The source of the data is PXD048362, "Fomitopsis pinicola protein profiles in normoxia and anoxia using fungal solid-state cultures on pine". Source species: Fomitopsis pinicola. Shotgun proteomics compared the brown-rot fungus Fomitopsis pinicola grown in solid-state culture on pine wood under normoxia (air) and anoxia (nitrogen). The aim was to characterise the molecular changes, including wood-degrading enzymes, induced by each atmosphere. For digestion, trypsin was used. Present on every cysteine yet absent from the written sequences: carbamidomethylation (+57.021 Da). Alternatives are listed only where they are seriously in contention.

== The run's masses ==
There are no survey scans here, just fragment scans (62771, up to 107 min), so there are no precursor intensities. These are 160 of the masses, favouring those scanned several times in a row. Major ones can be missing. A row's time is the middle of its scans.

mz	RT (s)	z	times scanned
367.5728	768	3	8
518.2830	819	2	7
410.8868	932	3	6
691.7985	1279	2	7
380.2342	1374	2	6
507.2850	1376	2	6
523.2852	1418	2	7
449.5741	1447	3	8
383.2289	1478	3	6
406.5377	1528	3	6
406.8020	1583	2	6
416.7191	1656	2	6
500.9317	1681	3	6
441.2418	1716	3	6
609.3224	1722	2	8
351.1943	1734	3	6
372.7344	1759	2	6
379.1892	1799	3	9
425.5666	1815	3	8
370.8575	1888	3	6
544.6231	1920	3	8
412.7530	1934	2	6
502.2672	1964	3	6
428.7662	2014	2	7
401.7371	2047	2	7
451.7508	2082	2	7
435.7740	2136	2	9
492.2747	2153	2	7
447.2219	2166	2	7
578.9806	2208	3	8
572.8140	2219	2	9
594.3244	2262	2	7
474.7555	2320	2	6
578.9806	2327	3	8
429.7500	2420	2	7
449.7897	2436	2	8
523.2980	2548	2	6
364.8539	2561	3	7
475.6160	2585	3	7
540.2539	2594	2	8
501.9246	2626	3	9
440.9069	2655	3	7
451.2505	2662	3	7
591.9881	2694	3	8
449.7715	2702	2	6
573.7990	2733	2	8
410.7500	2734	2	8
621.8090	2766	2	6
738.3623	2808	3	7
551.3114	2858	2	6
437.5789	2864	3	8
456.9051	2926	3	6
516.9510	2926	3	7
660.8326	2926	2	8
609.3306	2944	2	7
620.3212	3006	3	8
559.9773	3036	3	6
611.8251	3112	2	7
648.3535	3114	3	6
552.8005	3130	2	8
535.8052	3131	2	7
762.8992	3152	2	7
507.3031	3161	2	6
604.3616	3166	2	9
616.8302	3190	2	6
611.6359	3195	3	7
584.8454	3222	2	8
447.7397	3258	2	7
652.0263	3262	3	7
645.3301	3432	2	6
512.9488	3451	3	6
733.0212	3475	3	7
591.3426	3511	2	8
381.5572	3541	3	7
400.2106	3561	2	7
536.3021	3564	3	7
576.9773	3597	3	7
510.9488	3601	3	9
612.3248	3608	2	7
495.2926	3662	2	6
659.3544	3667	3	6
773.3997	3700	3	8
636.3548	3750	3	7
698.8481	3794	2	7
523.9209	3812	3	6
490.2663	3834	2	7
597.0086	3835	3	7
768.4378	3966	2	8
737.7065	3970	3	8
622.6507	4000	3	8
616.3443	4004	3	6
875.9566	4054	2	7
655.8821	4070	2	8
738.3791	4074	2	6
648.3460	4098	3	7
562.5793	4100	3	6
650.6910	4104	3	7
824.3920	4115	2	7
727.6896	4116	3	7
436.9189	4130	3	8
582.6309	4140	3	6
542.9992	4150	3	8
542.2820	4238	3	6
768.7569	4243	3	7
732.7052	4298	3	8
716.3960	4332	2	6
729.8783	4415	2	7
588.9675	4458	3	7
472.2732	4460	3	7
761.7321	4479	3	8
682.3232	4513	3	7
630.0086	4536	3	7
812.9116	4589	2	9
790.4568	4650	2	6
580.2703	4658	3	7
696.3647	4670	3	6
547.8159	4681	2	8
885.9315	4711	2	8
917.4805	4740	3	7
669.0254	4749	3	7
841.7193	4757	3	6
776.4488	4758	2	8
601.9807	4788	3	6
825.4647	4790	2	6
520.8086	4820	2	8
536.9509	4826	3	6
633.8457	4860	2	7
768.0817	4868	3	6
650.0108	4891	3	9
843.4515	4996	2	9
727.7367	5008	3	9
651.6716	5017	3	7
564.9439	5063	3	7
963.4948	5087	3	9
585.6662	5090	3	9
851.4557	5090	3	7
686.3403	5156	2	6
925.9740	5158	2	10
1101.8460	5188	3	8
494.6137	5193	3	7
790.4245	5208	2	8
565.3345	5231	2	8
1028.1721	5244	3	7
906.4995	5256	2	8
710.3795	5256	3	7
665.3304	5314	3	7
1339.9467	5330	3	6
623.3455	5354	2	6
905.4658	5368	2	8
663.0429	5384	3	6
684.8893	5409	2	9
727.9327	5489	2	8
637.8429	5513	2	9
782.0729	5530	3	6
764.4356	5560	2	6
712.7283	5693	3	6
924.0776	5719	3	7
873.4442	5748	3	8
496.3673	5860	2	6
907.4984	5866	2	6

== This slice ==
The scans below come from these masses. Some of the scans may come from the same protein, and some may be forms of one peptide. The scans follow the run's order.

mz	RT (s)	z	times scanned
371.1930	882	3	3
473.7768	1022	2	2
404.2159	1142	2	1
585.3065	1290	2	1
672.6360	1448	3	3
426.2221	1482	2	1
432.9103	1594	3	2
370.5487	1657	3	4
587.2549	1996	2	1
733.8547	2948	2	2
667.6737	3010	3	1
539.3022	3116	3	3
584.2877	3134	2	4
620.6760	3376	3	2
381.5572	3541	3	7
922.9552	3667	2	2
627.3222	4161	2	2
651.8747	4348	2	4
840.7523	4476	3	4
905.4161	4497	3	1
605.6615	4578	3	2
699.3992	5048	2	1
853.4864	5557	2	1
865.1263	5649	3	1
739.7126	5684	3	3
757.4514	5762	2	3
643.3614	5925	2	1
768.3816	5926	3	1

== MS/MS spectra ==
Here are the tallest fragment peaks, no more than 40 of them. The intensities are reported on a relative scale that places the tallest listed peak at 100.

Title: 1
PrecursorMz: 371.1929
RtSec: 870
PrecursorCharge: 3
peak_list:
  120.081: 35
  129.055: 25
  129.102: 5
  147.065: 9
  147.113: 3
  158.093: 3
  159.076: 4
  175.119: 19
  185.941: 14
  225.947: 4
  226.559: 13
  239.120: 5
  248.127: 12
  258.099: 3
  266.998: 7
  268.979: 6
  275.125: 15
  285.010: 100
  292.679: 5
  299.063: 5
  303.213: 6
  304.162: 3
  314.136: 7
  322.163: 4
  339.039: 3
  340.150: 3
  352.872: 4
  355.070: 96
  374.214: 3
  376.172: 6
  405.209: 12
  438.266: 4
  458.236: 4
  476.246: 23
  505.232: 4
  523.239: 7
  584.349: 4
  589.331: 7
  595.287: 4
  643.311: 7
Shortlist:
* HHTFLATER: very strong
From: Elongation factor 1-gamma (FOMPIDRAFT_1025472, S8DUG1, Fomitopsis schrenkii)
Peak labels: y1 at 175.119, y2 at 304.162, y3 at 405.209, y4 at 476.246, y5 at 589.331, b2 at 275.125, b3 at 376.172, b4 at 523.239, y1-NH3 at 158.093, y4-H2O at 458.236, b4-H2O at 505.232, F immonium at 120.081

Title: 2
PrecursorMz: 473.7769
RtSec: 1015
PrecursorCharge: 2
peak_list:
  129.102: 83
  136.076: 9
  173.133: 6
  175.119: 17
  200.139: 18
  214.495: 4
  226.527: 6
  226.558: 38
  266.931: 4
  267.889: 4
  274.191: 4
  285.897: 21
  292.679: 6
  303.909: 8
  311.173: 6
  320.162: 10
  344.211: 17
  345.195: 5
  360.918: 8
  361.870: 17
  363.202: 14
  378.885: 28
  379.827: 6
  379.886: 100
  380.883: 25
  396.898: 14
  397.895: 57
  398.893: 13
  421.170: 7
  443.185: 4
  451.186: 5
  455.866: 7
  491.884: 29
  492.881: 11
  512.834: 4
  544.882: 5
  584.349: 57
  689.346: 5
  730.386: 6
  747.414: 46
Shortlist:
* AKYPNVVR: moderate
From: Elongation factor 1-gamma (FOMPIDRAFT_1025472, S8DUG1, Fomitopsis schrenkii), if the peptide is right
Peak labels: y1 at 175.119, y5 at 584.349, y5++ at 292.679, y6 at 747.414, b2 at 200.139, b3 at 363.202, y6-NH3 at 730.386, b3-H2O at 345.195, internal-PNV at 311.173, Y immonium at 136.076

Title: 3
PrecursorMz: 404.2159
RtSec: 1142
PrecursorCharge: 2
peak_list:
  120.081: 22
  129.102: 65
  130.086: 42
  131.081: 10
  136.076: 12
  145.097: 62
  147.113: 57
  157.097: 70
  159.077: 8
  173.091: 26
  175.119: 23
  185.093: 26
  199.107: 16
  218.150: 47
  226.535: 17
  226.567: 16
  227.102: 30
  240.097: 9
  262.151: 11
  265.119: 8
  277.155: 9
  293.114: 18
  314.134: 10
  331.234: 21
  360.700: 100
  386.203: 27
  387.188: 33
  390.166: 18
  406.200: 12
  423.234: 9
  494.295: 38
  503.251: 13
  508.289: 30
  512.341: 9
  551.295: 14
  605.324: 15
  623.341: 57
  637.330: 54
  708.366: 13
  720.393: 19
Shortlist:
* SPEYLAK: very strong
From: Elongation factor 1-gamma (FOMPIDRAFT_1025472, S8DUG1, Fomitopsis schrenkii)
Peak labels: y1 at 147.113, y2 at 218.150, y3 at 331.234, y4 at 494.295, y5 at 623.341, y6 at 720.393, y6++ at 360.700, b2 at 185.093, b3 at 314.134, y1-H2O at 129.102, y1-NH3 at 130.086, y5-H2O at 605.324, a2 at 157.097, internal-PE-CO at 199.107, internal-PE at 227.102, internal-EY-CO at 265.119, internal-YL at 277.155, internal-EY at 293.114, internal-PEY at 390.166, internal-PEYL at 503.251, Y immonium at 136.076

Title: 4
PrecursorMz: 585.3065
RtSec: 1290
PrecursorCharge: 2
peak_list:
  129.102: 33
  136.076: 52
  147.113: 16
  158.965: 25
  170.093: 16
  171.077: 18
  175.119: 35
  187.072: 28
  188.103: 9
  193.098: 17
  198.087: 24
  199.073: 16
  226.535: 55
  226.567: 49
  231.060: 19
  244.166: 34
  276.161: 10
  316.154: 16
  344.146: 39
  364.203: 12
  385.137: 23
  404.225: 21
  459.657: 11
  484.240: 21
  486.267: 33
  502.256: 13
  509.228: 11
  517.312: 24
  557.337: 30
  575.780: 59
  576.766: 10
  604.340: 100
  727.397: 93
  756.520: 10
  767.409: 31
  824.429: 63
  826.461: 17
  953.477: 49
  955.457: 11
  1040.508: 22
Shortlist:
* DDLVPKEEPK: very strong
From: Elongation factor 1-gamma (FOMPIDRAFT_1025472, S8DUG1, Fomitopsis schrenkii)
Peak labels: y1 at 147.113, y2 at 244.166, y4 at 502.256, y6 at 727.397, y6++ at 364.203, y7 at 826.461, b2 at 231.060, b3 at 344.146, y1-H2O at 129.102, y4-H2O at 484.240, a3 at 316.154

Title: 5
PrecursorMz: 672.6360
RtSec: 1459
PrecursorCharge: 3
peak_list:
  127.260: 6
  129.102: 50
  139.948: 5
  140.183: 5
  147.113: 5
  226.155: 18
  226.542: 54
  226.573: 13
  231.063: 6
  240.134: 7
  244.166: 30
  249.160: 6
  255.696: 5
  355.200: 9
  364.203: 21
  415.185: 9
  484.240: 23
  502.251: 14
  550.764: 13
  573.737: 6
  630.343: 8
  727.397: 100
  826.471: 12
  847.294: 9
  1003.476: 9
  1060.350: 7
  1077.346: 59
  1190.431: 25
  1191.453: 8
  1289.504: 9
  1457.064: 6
Compared with scan 4, this peptide measures about 846.29 Da heavier. The peaks in common include that scan's y1, y2, y4, y6, y6++ and y7. Moved by the same mass: that scan's b2 to 1077.346 (b9 here), b3 to 1190.431 (b10 here).
Shortlist:
* KEDDDEDDDLVPKEEPK: very strong
From: Elongation factor 1-gamma (FOMPIDRAFT_1025472, S8DUG1, Fomitopsis schrenkii)
Peak labels: y1 at 147.113, y2 at 244.166, y4 at 502.251, y5 at 630.343, y6 at 727.397, y6++ at 364.203, y7 at 826.471, b7 at 847.294, b9 at 1077.346, b10 at 1190.431, b11 at 1289.504, y1-H2O at 129.102, y2-H2O at 226.155, y3-H2O at 355.200, y4-H2O at 484.240, b2-H2O at 240.134, internal-DD at 231.063

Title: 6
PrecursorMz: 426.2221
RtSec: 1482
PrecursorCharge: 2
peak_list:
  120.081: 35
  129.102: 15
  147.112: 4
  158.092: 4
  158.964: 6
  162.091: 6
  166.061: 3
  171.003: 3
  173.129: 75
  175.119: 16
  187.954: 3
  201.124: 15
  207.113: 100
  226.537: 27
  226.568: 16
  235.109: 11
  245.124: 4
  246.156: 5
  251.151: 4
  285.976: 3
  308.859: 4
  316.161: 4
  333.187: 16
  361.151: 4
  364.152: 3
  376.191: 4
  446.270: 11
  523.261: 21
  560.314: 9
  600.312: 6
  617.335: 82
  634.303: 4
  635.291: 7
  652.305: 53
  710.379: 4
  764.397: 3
Shortlist:
* SFGNISAR: very strong
From: Protein kinase domain-containing protein (FOMPIDRAFT_1116483, S8FPT0, Fomitopsis schrenkii)
Peak labels: y1 at 175.119, y2 at 246.156, y3 at 333.187, y4 at 446.270, y5 at 560.314, y6 at 617.335, y7 at 764.397, b2 at 235.109, y1-NH3 at 158.092, y3-NH3 at 316.161, y6-NH3 at 600.312, a2 at 207.113, internal-IS-CO at 173.129, internal-IS at 201.124, F immonium at 120.081

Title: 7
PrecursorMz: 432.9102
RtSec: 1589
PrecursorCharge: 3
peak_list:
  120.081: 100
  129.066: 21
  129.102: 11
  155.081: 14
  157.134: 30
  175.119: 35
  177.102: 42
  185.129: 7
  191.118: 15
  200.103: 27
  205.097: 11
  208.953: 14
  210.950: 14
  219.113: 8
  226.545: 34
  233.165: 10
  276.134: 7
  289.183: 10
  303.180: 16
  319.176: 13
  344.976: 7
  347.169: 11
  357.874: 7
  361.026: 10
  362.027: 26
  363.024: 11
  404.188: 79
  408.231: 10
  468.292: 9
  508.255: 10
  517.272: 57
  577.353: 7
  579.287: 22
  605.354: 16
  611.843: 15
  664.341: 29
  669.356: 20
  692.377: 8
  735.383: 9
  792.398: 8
Shortlist:
* TRPIHIAFADR: very strong
From: Elongation factor 1-gamma (FOMPIDRAFT_1025472, S8DUG1, Fomitopsis schrenkii)
Peak labels: y1 at 175.119, y4 at 508.255, y5 at 579.287, y6 at 692.377, b4 at 468.292, b5 at 605.354, b5++ at 303.180, a5 at 577.353, F immonium at 120.081

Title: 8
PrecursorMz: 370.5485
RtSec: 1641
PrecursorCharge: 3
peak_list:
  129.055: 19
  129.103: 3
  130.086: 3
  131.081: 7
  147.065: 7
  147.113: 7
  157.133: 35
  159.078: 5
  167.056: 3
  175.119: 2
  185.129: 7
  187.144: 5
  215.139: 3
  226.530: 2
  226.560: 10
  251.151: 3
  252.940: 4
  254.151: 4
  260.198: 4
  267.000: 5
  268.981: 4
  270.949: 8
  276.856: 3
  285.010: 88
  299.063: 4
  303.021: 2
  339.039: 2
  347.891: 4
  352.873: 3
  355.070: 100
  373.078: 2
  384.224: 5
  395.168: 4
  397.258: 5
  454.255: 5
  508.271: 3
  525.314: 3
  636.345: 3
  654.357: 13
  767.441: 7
Shortlist:
* ALGTLEQHLK: very strong
From: Elongation factor 1-gamma (FOMPIDRAFT_1025472, S8DUG1, Fomitopsis schrenkii)
Peak labels: y1 at 147.113, y2 at 260.198, y3 at 397.258, y4 at 525.314, y5 at 654.357, y6 at 767.441, y6++ at 384.224, b2 at 185.129, y1-H2O at 129.103, y1-NH3 at 130.086, y5-H2O at 636.345, y8-H2O++ at 454.255, a2 at 157.133, internal-EQH at 395.168

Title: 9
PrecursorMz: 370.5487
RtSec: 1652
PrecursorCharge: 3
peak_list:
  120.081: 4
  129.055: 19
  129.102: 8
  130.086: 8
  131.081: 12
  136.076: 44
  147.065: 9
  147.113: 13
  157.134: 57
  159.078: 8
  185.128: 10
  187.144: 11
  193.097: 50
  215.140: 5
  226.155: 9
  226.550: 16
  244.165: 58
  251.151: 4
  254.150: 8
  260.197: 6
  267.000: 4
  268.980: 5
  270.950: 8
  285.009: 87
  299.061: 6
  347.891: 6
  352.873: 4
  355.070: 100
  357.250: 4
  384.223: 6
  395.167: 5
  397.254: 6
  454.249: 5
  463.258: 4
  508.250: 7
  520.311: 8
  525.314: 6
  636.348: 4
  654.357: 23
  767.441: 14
The same precursor as scan 8 and at about the same time. The peaks in common include that scan's b2, y1, y2, y3, y4, y5, y6 and y6++.
Shortlist:
* ALGTLEQHLK: very strong
From: Elongation factor 1-gamma (FOMPIDRAFT_1025472, S8DUG1, Fomitopsis schrenkii)
Peak labels: y1 at 147.113, y2 at 260.197, y3 at 397.254, y4 at 525.314, y5 at 654.357, y6 at 767.441, y6++ at 384.223, y8++ at 463.258, b2 at 185.128, y1-H2O at 129.102, y1-NH3 at 130.086, y5-H2O at 636.348, y8-H2O++ at 454.249, a2 at 157.134, internal-EQH at 395.167, internal-LEQH at 508.250

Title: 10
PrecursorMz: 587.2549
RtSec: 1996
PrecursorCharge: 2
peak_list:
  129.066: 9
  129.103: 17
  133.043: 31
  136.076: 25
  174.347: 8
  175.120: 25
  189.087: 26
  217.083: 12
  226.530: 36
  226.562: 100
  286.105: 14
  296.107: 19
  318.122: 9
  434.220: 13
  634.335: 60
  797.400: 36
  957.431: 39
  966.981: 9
Shortlist:
* SECYSLVCR: very strong
From: Protein kinase domain-containing protein (FOMPIDRAFT_1116483, S8FPT0, Fomitopsis schrenkii)
Peak labels: y1 at 175.120, y3 at 434.220, y5 at 634.335, y6 at 797.400, y7 at 957.431, b2 at 217.083, y2-NH3 at 318.122, a2 at 189.087, C(cam) immonium at 133.043, Y immonium at 136.076

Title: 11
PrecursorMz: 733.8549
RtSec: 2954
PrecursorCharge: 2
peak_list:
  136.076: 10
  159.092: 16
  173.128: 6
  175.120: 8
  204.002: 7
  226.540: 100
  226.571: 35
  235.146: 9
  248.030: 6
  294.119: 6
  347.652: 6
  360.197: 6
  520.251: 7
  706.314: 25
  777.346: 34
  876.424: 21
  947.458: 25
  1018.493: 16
Shortlist:
* VYWAAVAGSSDNAR: very strong
From: pectinesterase (FOMPIDRAFT_55277, S8DZD1, Fomitopsis schrenkii)
Peak labels: y1 at 175.120, y3 at 360.197, y7 at 706.314, y8 at 777.346, y9 at 876.424, y10 at 947.458, y11 at 1018.493, b4 at 520.251, a2 at 235.146, Y immonium at 136.076, W immonium at 159.092

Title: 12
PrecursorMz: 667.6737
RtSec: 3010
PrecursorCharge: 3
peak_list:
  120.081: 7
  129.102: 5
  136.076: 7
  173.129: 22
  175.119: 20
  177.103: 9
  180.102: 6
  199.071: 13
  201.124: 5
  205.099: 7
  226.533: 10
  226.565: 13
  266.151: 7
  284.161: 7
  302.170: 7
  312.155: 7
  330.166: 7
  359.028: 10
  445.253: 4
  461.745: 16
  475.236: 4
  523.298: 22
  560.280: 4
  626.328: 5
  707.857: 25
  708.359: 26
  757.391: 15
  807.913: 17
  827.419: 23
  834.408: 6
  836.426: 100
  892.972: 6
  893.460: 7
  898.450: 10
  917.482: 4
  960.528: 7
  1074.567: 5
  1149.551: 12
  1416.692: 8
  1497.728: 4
Shortlist:
* (ac)-SSIGTVYTIDRQDYGKR: very strong
From: Elongation factor 1-gamma (FOMPIDRAFT_1025472, S8DUG1, Fomitopsis schrenkii)
Peak labels: y1 at 175.119, y4 at 523.298, y7++ at 461.745, y10++ at 626.328, y11++ at 707.857, y12++ at 757.391, y13++ at 807.913, y14++ at 836.426, y15++ at 892.972, b3 at 330.166, y14-H2O++ at 827.419, b2-H2O at 199.071, b3-H2O at 312.155, a3 at 302.170, internal-SI-CO at 173.129, internal-SI at 201.124, Y immonium at 136.076, y11++ iso1 at 708.359

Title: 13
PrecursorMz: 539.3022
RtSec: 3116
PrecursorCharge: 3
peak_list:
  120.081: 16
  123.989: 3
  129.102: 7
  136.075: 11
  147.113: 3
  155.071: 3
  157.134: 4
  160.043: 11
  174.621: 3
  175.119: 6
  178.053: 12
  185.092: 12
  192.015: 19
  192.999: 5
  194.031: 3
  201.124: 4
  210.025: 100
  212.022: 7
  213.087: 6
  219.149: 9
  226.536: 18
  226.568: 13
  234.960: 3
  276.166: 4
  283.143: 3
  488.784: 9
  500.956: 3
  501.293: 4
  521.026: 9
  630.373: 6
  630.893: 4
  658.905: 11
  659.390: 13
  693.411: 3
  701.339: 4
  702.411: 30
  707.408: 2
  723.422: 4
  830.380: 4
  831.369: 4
Shortlist:
* DPSGGLLPRPPPVGTR: strong
From: Protein kinase domain-containing protein (FOMPIDRAFT_1116483, S8FPT0, Fomitopsis schrenkii)
Peak labels: y1 at 175.119, y2 at 276.166, y7 at 723.422, y9++ at 488.784, y12++ at 630.373, y13++ at 658.905, y14++ at 702.411, b2 at 213.087, y14-H2O++ at 693.411, a2 at 185.092

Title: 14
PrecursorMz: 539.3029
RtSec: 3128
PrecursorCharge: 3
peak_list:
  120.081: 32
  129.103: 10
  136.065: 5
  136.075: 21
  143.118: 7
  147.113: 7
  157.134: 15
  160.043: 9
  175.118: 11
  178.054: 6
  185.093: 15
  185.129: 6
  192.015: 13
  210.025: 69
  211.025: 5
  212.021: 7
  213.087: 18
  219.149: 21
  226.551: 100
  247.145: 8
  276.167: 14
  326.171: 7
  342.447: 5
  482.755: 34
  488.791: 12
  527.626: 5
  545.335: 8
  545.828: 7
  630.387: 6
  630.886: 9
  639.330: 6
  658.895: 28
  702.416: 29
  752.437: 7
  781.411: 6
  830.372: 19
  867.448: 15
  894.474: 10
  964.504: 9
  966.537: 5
The same precursor as scan 13 and at about the same time. The peaks in common include scan 13's b2, y1, y2, y9++, y12++, y13++ and y14++.
Shortlist:
* DPSGGLLPRPPPVGTR: strong
From: Protein kinase domain-containing protein (FOMPIDRAFT_1116483, S8FPT0, Fomitopsis schrenkii)
Peak labels: y1 at 175.118, y2 at 276.167, y9++ at 488.791, y10++ at 545.335, y12++ at 630.387, y13++ at 658.895, y14++ at 702.416, b2 at 213.087, a2 at 185.093, y12++ iso1 at 630.886

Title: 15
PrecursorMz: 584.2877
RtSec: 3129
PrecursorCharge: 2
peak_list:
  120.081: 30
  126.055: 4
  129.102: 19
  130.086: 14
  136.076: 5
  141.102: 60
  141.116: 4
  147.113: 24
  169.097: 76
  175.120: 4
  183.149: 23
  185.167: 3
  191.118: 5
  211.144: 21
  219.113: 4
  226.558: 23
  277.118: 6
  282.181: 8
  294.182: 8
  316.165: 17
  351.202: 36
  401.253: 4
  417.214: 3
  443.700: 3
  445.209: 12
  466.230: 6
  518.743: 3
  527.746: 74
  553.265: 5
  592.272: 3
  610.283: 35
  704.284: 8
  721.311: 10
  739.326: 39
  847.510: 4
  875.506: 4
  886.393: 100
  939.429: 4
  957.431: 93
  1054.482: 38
Shortlist:
* IPAFEGSDGFK: very strong
From: Elongation factor 1-gamma (FOMPIDRAFT_1025472, S8DUG1, Fomitopsis schrenkii)
Peak labels: y1 at 147.113, y2 at 294.182, y3 at 351.202, y4 at 466.230, y5 at 553.265, y6 at 610.283, y7 at 739.326, y8 at 886.393, y8++ at 443.700, y9 at 957.431, y10 at 1054.482, y10++ at 527.746, b2 at 211.144, b3 at 282.181, y1-H2O at 129.102, y1-NH3 at 130.086, y6-H2O at 592.272, y7-H2O at 721.311, y9-H2O at 939.429, y10-H2O++ at 518.743, a2 at 183.149, internal-PA-CO at 141.102, internal-PA at 169.097, internal-AF-CO at 191.118, internal-AF at 219.113, internal-FE at 277.118, internal-PAF at 316.165, internal-PAFE at 445.209, F immonium at 120.081

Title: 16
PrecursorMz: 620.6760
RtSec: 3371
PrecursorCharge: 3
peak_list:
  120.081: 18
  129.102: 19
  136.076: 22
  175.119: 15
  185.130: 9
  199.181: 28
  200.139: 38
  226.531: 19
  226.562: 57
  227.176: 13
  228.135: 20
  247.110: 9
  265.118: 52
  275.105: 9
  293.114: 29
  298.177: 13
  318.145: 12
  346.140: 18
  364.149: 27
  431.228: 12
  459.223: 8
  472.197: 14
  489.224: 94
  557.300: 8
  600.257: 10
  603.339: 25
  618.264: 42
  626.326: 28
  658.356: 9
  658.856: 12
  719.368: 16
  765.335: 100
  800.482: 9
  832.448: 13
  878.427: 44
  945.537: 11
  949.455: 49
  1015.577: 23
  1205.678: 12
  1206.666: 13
Shortlist:
* NILWQPGPLSKPPQER: strong
From: Protein kinase domain-containing protein (FOMPIDRAFT_1116483, S8FPT0, Fomitopsis schrenkii)
Peak labels: y1 at 175.119, y5 at 626.326, y11 at 1205.678, y11++ at 603.339, b2 at 228.135, y12-H2O++ at 658.356, y12-NH3++ at 658.856, a2 at 200.139
Likely interfering peptide: EYALFEPGCR, 2+, precursor 621.28. Ions: b2 at 293.114, b3 at 364.149, y4 at 489.224, y5 at 618.264, y6 at 765.335, y8 at 949.455

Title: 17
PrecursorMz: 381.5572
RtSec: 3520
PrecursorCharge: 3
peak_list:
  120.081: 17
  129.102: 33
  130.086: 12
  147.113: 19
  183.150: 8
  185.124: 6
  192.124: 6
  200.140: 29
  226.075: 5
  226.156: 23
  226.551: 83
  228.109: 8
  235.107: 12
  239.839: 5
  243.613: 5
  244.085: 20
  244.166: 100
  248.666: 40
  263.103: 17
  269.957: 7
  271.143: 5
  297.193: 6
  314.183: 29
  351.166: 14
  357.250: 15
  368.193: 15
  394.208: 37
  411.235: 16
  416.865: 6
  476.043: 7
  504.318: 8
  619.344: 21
Shortlist:
* AKNPLDFLPK: very strong
From: Elongation factor 1-gamma (FOMPIDRAFT_1025472, S8DUG1, Fomitopsis schrenkii)
Peak labels: y1 at 147.113, y2 at 244.166, y3 at 357.250, y4 at 504.318, y5 at 619.344, b2 at 200.140, b3 at 314.183, b4 at 411.235, y1-H2O at 129.102, y1-NH3 at 130.086, y2-H2O at 226.156, b4-NH3 at 394.208, internal-DF-CO at 235.107, internal-DF at 263.103, F immonium at 120.081

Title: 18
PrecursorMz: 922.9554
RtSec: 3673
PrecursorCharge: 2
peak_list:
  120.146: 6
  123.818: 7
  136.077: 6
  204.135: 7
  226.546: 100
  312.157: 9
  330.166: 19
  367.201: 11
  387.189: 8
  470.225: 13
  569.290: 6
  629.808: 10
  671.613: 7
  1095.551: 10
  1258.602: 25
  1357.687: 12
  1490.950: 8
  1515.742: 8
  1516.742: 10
Relative to scan 12, this peptide measures about 156.10 Da lighter. The peaks in common include scan 12's b3. Moved by the same mass, divided by the ion's charge: scan 12's y4 to 367.201 (y3 here), y11++ to 629.808 (y10++ here).
Shortlist:
* (ac)-SSIGTVYTIDRQDYGK: strong
From: Elongation factor 1-gamma (FOMPIDRAFT_1025472, S8DUG1, Fomitopsis schrenkii)
Peak labels: y2 at 204.135, y3 at 367.201, y9 at 1095.551, y10 at 1258.602, y10++ at 629.808, y11 at 1357.687, y13 at 1515.742, b3 at 330.166, b4 at 387.189, b3-H2O at 312.157, b5-H2O at 470.225, b6-H2O at 569.290, Y immonium at 136.077, y13 iso1 at 1516.742

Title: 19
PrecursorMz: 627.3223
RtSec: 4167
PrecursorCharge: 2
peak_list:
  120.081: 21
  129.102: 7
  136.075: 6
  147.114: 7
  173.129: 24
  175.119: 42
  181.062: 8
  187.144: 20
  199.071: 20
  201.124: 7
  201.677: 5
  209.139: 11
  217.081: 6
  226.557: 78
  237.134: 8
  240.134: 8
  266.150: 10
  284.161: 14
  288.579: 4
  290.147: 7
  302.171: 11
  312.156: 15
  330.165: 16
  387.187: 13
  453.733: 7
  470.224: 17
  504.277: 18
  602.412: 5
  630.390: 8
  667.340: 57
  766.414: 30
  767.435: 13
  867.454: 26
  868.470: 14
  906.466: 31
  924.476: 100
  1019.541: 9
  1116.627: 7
Compared with scan 18, this peptide measures about 591.27 Da lighter. Shared peaks include that scan's b3 and b4. Moved by the same mass: scan 18's y9 to 504.277 (y4 here), y10 to 667.340 (y5 here), y11 to 766.414 (y6 here), y13 to 924.476 (y8 here).
Shortlist:
* (ac)-SSIGTVYTIDR: very strong
From: Elongation factor 1-gamma (FOMPIDRAFT_1025472, S8DUG1, Fomitopsis schrenkii)
Peak labels: y1 at 175.119, y2 at 290.147, y4 at 504.277, y5 at 667.340, y6 at 766.414, y7 at 867.454, y8 at 924.476, b2 at 217.081, b3 at 330.165, b4 at 387.187, y8-H2O at 906.466, y8-H2O++ at 453.733, y9-H2O at 1019.541, b2-H2O at 199.071, b3-H2O at 312.156, b5-H2O at 470.224, a3 at 302.171, internal-SI-CO at 173.129, internal-SI at 201.124, Y immonium at 136.075

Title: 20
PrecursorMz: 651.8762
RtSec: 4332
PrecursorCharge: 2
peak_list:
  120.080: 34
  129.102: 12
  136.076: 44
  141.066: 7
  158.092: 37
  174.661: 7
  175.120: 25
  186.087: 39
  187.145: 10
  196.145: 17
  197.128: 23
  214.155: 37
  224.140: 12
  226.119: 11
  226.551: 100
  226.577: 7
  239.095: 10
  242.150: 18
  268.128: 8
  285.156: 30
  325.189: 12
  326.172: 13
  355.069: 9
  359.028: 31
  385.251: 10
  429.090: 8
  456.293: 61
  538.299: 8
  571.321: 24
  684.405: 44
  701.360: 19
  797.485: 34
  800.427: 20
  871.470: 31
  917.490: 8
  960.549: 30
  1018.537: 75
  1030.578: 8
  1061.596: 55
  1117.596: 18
Shortlist:
* QLTYLIDAPLR: very strong
From: Elongation factor 1-gamma (FOMPIDRAFT_1025472, S8DUG1, Fomitopsis schrenkii)
Peak labels: y1 at 175.120, y3 at 385.251, y4 at 456.293, y5 at 571.321, y6 at 684.405, y7 at 797.485, y8 at 960.549, y9 at 1061.596, b2 at 242.150, y1-NH3 at 158.092, b2-H2O at 224.140, b3-H2O at 325.189, b3-NH3 at 326.172, a2 at 214.155, Y immonium at 136.076
Likely interfering peptide: NAVFAVYSIYR, 2+, precursor 651.85. Ions: b2 at 186.087, b3 at 285.156, y4 at 538.299, y5 at 701.360, y6 at 800.427, y7 at 871.470, y8 at 1018.537

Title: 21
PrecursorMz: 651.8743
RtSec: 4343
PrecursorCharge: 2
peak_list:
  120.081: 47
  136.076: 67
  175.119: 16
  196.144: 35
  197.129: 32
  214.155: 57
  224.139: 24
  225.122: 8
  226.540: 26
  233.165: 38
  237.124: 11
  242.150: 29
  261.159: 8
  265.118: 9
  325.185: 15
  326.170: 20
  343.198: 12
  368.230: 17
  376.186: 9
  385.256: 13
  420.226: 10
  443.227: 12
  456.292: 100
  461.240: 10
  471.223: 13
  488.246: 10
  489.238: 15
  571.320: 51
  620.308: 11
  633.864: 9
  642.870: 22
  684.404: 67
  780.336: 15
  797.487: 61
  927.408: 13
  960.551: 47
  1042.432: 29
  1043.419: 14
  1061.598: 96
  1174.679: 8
Same precursor as scan 20 and at about the same time. Recurring here: scan 20's y1, y3, y4, y5, y6, y7, y8 and y9.
Shortlist:
* QLTYLIDAPLR: very strong
From: Elongation factor 1-gamma (FOMPIDRAFT_1025472, S8DUG1, Fomitopsis schrenkii)
Peak labels: y1 at 175.119, y3 at 385.256, y4 at 456.292, y5 at 571.320, y6 at 684.404, y7 at 797.487, y8 at 960.551, y9 at 1061.598, y10 at 1174.679, b2 at 242.150, b3 at 343.198, y3-NH3 at 368.230, b2-H2O at 224.139, b2-NH3 at 225.122, b3-H2O at 325.185, b3-NH3 at 326.170, b4-H2O at 488.246, b4-NH3 at 489.238, a2 at 214.155, parent-H2O++ at 642.870, internal-TY-CO at 237.124, internal-TY at 265.118, Y immonium at 136.076
Likely interfering peptide: LFDFCAECLK, 2+, precursor 651.80. Ions: b2 at 261.159, b3 at 376.186, y3 at 420.226, y5 at 620.308, y6 at 780.336, y7 at 927.408, y8 at 1042.432

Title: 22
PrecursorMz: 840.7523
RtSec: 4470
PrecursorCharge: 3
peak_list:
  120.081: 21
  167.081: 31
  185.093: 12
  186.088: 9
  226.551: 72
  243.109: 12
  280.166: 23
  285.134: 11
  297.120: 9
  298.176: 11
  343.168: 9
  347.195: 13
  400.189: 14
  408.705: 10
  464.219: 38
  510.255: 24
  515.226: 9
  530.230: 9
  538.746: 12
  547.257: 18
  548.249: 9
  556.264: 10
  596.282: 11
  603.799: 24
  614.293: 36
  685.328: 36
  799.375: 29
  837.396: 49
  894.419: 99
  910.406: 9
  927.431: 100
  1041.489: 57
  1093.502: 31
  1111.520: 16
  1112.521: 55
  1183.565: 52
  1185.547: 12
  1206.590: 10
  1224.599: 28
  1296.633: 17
Shortlist:
* HFETVANQPSLIAAFGPTEYAEK: very strong
From: Elongation factor 1-gamma (FOMPIDRAFT_1025472, S8DUG1, Fomitopsis schrenkii)
Peak labels: y3 at 347.195, y4 at 510.255, y7 at 837.396, y8 at 894.419, y9 at 1041.489, y10 at 1112.521, y11 at 1183.565, y12 at 1296.633, b2 at 285.134, b4 at 515.226, b5 at 614.293, b6 at 685.328, b6++ at 343.168, b7 at 799.375, b7++ at 400.189, b8 at 927.431, b8++ at 464.219, b10 at 1111.520, b10++ at 556.264, b11 at 1224.599, y10-NH3++ at 548.249, b5-H2O at 596.282, b8-NH3 at 910.406, b10-H2O at 1093.502, b10-H2O++ at 547.257, b11-H2O at 1206.590, b11-H2O++ at 603.799, internal-PS-H2O at 167.081, internal-PS at 185.093, internal-AN at 186.088, internal-NQ at 243.109, internal-PSL-H2O at 280.166, internal-PSL at 298.176, F immonium at 120.081

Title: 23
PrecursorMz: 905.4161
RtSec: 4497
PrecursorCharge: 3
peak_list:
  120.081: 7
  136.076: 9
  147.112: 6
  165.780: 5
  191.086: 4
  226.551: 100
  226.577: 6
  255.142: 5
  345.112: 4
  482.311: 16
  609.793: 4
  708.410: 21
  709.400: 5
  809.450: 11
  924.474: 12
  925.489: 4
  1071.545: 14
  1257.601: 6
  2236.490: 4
Shortlist:
* SMIKEFAENYDEGEFDTPEPLPR: strong
From: Protein kinase domain-containing protein (FOMPIDRAFT_1116483, S8FPT0, Fomitopsis schrenkii)
Peak labels: y4 at 482.311, y6 at 708.410, y7 at 809.450, y8 at 924.474, y9 at 1071.545, y11 at 1257.601, y2-NH3 at 255.142, a2 at 191.086, F immonium at 120.081, Y immonium at 136.076

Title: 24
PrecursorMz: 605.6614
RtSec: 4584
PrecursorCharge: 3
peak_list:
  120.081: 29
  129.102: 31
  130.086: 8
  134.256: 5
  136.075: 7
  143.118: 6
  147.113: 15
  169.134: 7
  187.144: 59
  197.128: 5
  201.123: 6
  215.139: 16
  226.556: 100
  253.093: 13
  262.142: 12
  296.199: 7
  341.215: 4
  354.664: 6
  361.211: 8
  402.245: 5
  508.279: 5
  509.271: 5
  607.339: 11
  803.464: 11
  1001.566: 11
Shortlist:
* TLSLFHDPTPVVFVDK: very strong
From: Protein kinase domain-containing protein (FOMPIDRAFT_1116483, S8FPT0, Fomitopsis schrenkii)
Peak labels: y1 at 147.113, y2 at 262.142, y3 at 361.211, y4 at 508.279, y5 at 607.339, y7 at 803.464, y7++ at 402.245, y9 at 1001.566, b2 at 215.139, y1-H2O at 129.102, y1-NH3 at 130.086, b2-H2O at 197.128, a2 at 187.144, internal-LS at 201.123, internal-HD at 253.093, internal-PVV at 296.199, F immonium at 120.081

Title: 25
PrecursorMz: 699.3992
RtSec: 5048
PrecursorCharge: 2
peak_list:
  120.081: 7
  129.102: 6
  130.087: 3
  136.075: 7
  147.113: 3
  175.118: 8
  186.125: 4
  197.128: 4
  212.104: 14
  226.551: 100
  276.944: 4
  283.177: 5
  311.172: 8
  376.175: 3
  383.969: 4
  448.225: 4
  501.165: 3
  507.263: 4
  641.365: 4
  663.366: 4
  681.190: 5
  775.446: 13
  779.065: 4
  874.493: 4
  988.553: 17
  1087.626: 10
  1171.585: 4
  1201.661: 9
Shortlist:
* VPNVNVLTIWSR: very strong
From: Protein kinase domain-containing protein (FOMPIDRAFT_1116483, S8FPT0, Fomitopsis schrenkii)
Peak labels: y1 at 175.118, y3 at 448.225, y6 at 775.446, y8 at 988.553, y9 at 1087.626, y10 at 1201.661, b2 at 197.128, b3 at 311.172, b5-NH3 at 507.263, a3 at 283.177

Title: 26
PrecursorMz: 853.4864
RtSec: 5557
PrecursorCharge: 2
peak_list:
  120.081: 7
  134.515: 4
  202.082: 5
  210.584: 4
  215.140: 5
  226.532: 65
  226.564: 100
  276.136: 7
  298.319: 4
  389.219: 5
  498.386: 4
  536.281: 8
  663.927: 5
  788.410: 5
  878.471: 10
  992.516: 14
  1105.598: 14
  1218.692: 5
Shortlist:
* LVFQLLNGAITPYTR: strong
From: Elongation factor 1-gamma (FOMPIDRAFT_1025472, S8DUG1, Fomitopsis schrenkii)
Peak labels: y4 at 536.281, y8 at 878.471, y9 at 992.516, y10 at 1105.598, y11 at 1218.692, internal-FQL at 389.219, F immonium at 120.081

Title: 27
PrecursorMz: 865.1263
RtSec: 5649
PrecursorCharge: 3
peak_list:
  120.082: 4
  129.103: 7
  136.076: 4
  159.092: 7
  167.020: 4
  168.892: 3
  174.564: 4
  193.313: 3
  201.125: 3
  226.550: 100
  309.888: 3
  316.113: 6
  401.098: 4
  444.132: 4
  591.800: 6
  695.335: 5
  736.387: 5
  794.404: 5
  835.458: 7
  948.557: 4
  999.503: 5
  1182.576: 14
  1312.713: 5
Shortlist:
* LKAVAAWSGLSLDVPSGFVFGETNK: weak
From: Elongation factor 1-gamma (FOMPIDRAFT_1025472, S8DUG1, Fomitopsis schrenkii), if the peptide is right
Peak labels: y6 at 695.335, y7 at 794.404, y11 at 1182.576, b13 at 1312.713, y1-H2O at 129.103, F immonium at 120.082, W immonium at 159.092

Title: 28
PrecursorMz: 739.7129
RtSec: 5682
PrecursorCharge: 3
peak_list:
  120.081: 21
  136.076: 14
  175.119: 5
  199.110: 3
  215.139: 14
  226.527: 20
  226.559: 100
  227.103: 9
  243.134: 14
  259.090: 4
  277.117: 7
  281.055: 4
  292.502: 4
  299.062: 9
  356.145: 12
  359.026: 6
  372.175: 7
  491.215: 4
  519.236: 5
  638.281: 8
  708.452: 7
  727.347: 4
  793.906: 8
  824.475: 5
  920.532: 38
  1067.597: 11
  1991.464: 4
Shortlist:
* LEEFLPEEYFPDALIVHR: strong
From: Protein kinase domain-containing protein (FOMPIDRAFT_1116483, S8FPT0, Fomitopsis schrenkii)
Peak labels: y1 at 175.119, y6 at 708.452, y8 at 920.532, y9 at 1067.597, b2 at 243.134, b3 at 372.175, b4 at 519.236, a2 at 215.139, internal-PEE at 356.145, F immonium at 120.081, Y immonium at 136.076

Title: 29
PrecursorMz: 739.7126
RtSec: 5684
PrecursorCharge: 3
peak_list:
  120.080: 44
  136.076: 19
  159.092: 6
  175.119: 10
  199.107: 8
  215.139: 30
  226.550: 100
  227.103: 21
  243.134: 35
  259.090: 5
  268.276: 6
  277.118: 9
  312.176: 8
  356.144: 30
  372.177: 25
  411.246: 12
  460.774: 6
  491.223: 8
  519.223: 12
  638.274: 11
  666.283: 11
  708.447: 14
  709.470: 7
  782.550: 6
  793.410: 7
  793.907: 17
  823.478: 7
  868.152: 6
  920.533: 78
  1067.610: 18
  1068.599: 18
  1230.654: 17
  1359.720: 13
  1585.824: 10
The same precursor as scan 28 and at about the same time. The peaks in common include scan 28's b2, b3, y1, y6, y8 and y9.
Shortlist:
* LEEFLPEEYFPDALIVHR: very strong
From: Protein kinase domain-containing protein (FOMPIDRAFT_1116483, S8FPT0, Fomitopsis schrenkii)
Peak labels: y1 at 175.119, y2 at 312.176, y3 at 411.246, y6 at 708.447, y7 at 823.478, y8 at 920.533, y8++ at 460.774, y9 at 1067.610, y10 at 1230.654, y11 at 1359.720, y13 at 1585.824, y13++ at 793.410, b2 at 243.134, b3 at 372.177, a2 at 215.139, internal-PE-CO at 199.107, internal-PE at 227.103, internal-EF at 277.118, internal-PEE at 356.144, F immonium at 120.080, Y immonium at 136.076

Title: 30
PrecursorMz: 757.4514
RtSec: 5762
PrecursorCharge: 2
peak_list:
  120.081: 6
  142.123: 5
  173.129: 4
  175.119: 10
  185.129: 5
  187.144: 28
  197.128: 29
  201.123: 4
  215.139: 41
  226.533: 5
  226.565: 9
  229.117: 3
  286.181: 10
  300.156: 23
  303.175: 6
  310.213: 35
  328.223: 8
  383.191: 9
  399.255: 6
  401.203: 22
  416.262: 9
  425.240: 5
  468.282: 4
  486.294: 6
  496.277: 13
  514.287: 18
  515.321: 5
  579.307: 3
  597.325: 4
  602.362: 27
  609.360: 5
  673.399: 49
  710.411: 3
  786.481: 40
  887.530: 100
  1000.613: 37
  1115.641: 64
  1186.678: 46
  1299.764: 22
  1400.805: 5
Shortlist:
* ITLADITLASVIQR: very strong
From: Elongation factor 1-gamma (FOMPIDRAFT_1025472, S8DUG1, Fomitopsis schrenkii)
Peak labels: y1 at 175.119, y2 at 303.175, y3 at 416.262, y5 at 602.362, y6 at 673.399, y7 at 786.481, y8 at 887.530, y9 at 1000.613, y10 at 1115.641, y11 at 1186.678, y12 at 1299.764, y13 at 1400.805, b2 at 215.139, b3 at 328.223, b5 at 514.287, b2-H2O at 197.128, b3-H2O at 310.213, b5-H2O at 496.277, b6-H2O at 609.360, b7-H2O at 710.411, a2 at 187.144, a5 at 486.294, internal-LA at 185.129, internal-DI-CO at 201.123, internal-DI at 229.117, internal-LAD at 300.156, internal-TLAD at 401.203

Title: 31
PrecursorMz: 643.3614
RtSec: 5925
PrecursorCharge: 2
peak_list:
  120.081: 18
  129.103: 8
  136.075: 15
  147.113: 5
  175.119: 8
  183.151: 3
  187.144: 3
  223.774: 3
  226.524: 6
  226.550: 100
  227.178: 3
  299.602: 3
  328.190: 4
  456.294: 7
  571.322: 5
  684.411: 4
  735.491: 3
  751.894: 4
Compared with scan 21, the neutral mass is about 17.03 Da lighter. Shared peaks include scan 21's y1, y4, y5 and y6.
Shortlist:
* (pyro)-QLTYLIDAPLR: strong
From: Elongation factor 1-gamma (FOMPIDRAFT_1025472, S8DUG1, Fomitopsis schrenkii)
Peak labels: y1 at 175.119, y4 at 456.294, y5 at 571.322, y6 at 684.411, Y immonium at 136.075

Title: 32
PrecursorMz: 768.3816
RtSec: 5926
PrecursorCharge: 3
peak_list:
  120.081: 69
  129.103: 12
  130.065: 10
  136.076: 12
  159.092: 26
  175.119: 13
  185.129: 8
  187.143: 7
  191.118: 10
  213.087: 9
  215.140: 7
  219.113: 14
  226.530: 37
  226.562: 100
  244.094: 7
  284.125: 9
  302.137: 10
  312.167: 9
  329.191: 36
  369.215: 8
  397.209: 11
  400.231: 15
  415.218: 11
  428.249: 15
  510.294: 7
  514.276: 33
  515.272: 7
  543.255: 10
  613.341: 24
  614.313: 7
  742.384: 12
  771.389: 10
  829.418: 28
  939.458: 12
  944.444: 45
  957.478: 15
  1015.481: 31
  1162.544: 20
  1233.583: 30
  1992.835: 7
Shortlist:
* ETALIDQWIAFADSEVNAPGR: very strong
From: Elongation factor 1-gamma (FOMPIDRAFT_1025472, S8DUG1, Fomitopsis schrenkii)
Peak labels: y1 at 175.119, y3 at 329.191, y4 at 400.231, y5 at 514.276, y6 at 613.341, y7 at 742.384, y8 at 829.418, y9 at 944.444, y10 at 1015.481, y11 at 1162.544, y12 at 1233.583, b3 at 302.137, b4 at 415.218, b7 at 771.389, b8 at 957.478, y3-NH3 at 312.167, b2-H2O at 213.087, b3-H2O at 284.125, b4-H2O at 397.209, b5-H2O at 510.294, b8-H2O at 939.458, internal-AL at 185.129, internal-AF-CO at 191.118, internal-AF at 219.113, internal-DQ at 244.094, internal-IDQW at 543.255, F immonium at 120.081, W immonium at 159.092

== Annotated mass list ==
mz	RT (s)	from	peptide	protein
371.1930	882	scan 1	HHTFLATER	Elongation factor 1-gamma (S8DUG1)
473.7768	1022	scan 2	AKYPNVVR (uncertain)	Elongation factor 1-gamma (S8DUG1), if the peptide is right
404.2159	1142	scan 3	SPEYLAK	Elongation factor 1-gamma (S8DUG1)
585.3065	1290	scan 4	DDLVPKEEPK	Elongation factor 1-gamma (S8DUG1)
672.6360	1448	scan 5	KEDDDEDDDLVPKEEPK	Elongation factor 1-gamma (S8DUG1)
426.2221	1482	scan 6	SFGNISAR	Protein kinase domain-containing protein (S8FPT0)
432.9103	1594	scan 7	TRPIHIAFADR	Elongation factor 1-gamma (S8DUG1)
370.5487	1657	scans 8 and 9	ALGTLEQHLK	Elongation factor 1-gamma (S8DUG1)
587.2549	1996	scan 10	SECYSLVCR	Protein kinase domain-containing protein (S8FPT0)
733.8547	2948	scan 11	VYWAAVAGSSDNAR	pectinesterase (S8DZD1)
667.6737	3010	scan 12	(ac)-SSIGTVYTIDRQDYGKR	Elongation factor 1-gamma (S8DUG1)
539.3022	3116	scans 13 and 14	DPSGGLLPRPPPVGTR	Protein kinase domain-containing protein (S8FPT0)
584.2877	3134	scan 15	IPAFEGSDGFK	Elongation factor 1-gamma (S8DUG1)
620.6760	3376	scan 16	NILWQPGPLSKPPQER	Protein kinase domain-containing protein (S8FPT0)
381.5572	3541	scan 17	AKNPLDFLPK	Elongation factor 1-gamma (S8DUG1)
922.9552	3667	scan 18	(ac)-SSIGTVYTIDRQDYGK	Elongation factor 1-gamma (S8DUG1)
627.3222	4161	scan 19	(ac)-SSIGTVYTIDR	Elongation factor 1-gamma (S8DUG1)
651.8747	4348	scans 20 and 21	QLTYLIDAPLR	Elongation factor 1-gamma (S8DUG1)
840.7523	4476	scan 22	HFETVANQPSLIAAFGPTEYAEK	Elongation factor 1-gamma (S8DUG1)
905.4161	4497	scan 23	SMIKEFAENYDEGEFDTPEPLPR	Protein kinase domain-containing protein (S8FPT0)
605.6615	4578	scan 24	TLSLFHDPTPVVFVDK	Protein kinase domain-containing protein (S8FPT0)
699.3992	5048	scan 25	VPNVNVLTIWSR	Protein kinase domain-containing protein (S8FPT0)
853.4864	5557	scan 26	LVFQLLNGAITPYTR	Elongation factor 1-gamma (S8DUG1)
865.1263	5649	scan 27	LKAVAAWSGLSLDVPSGFVFGETNK (uncertain)	Elongation factor 1-gamma (S8DUG1), if the peptide is right
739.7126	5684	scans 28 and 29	LEEFLPEEYFPDALIVHR	Protein kinase domain-containing protein (S8FPT0)
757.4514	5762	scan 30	ITLADITLASVIQR	Elongation factor 1-gamma (S8DUG1)
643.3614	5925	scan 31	(pyro)-QLTYLIDAPLR	Elongation factor 1-gamma (S8DUG1)
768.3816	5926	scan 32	ETALIDQWIAFADSEVNAPGR	Elongation factor 1-gamma (S8DUG1)

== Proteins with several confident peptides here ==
- Scans 1, 3, 4, 5, 7, 8, 9, 12, 15, 17, 18, 19, 20, 21, 22, 26, 30, 31 and 32: 16 peptides of Elongation factor 1-gamma (FOMPIDRAFT_1025472, S8DUG1, Fomitopsis schrenkii). These scans cover residues 2-18, 44-50, 56-66, 93-137, 141-184, 193-215 and 245-271 of its 421 residues. Scans 2 and 27 may belong here too.
- Scans 6, 10, 13, 14, 16, 23, 24, 25, 28 and 29: 8 peptides of Protein kinase domain-containing protein (FOMPIDRAFT_1116483, S8FPT0, Fomitopsis schrenkii). These scans cover residues 30-45, 65-99, 264-279, 461-478, 550-557, 656-664 and 679-694 of its 754 residues.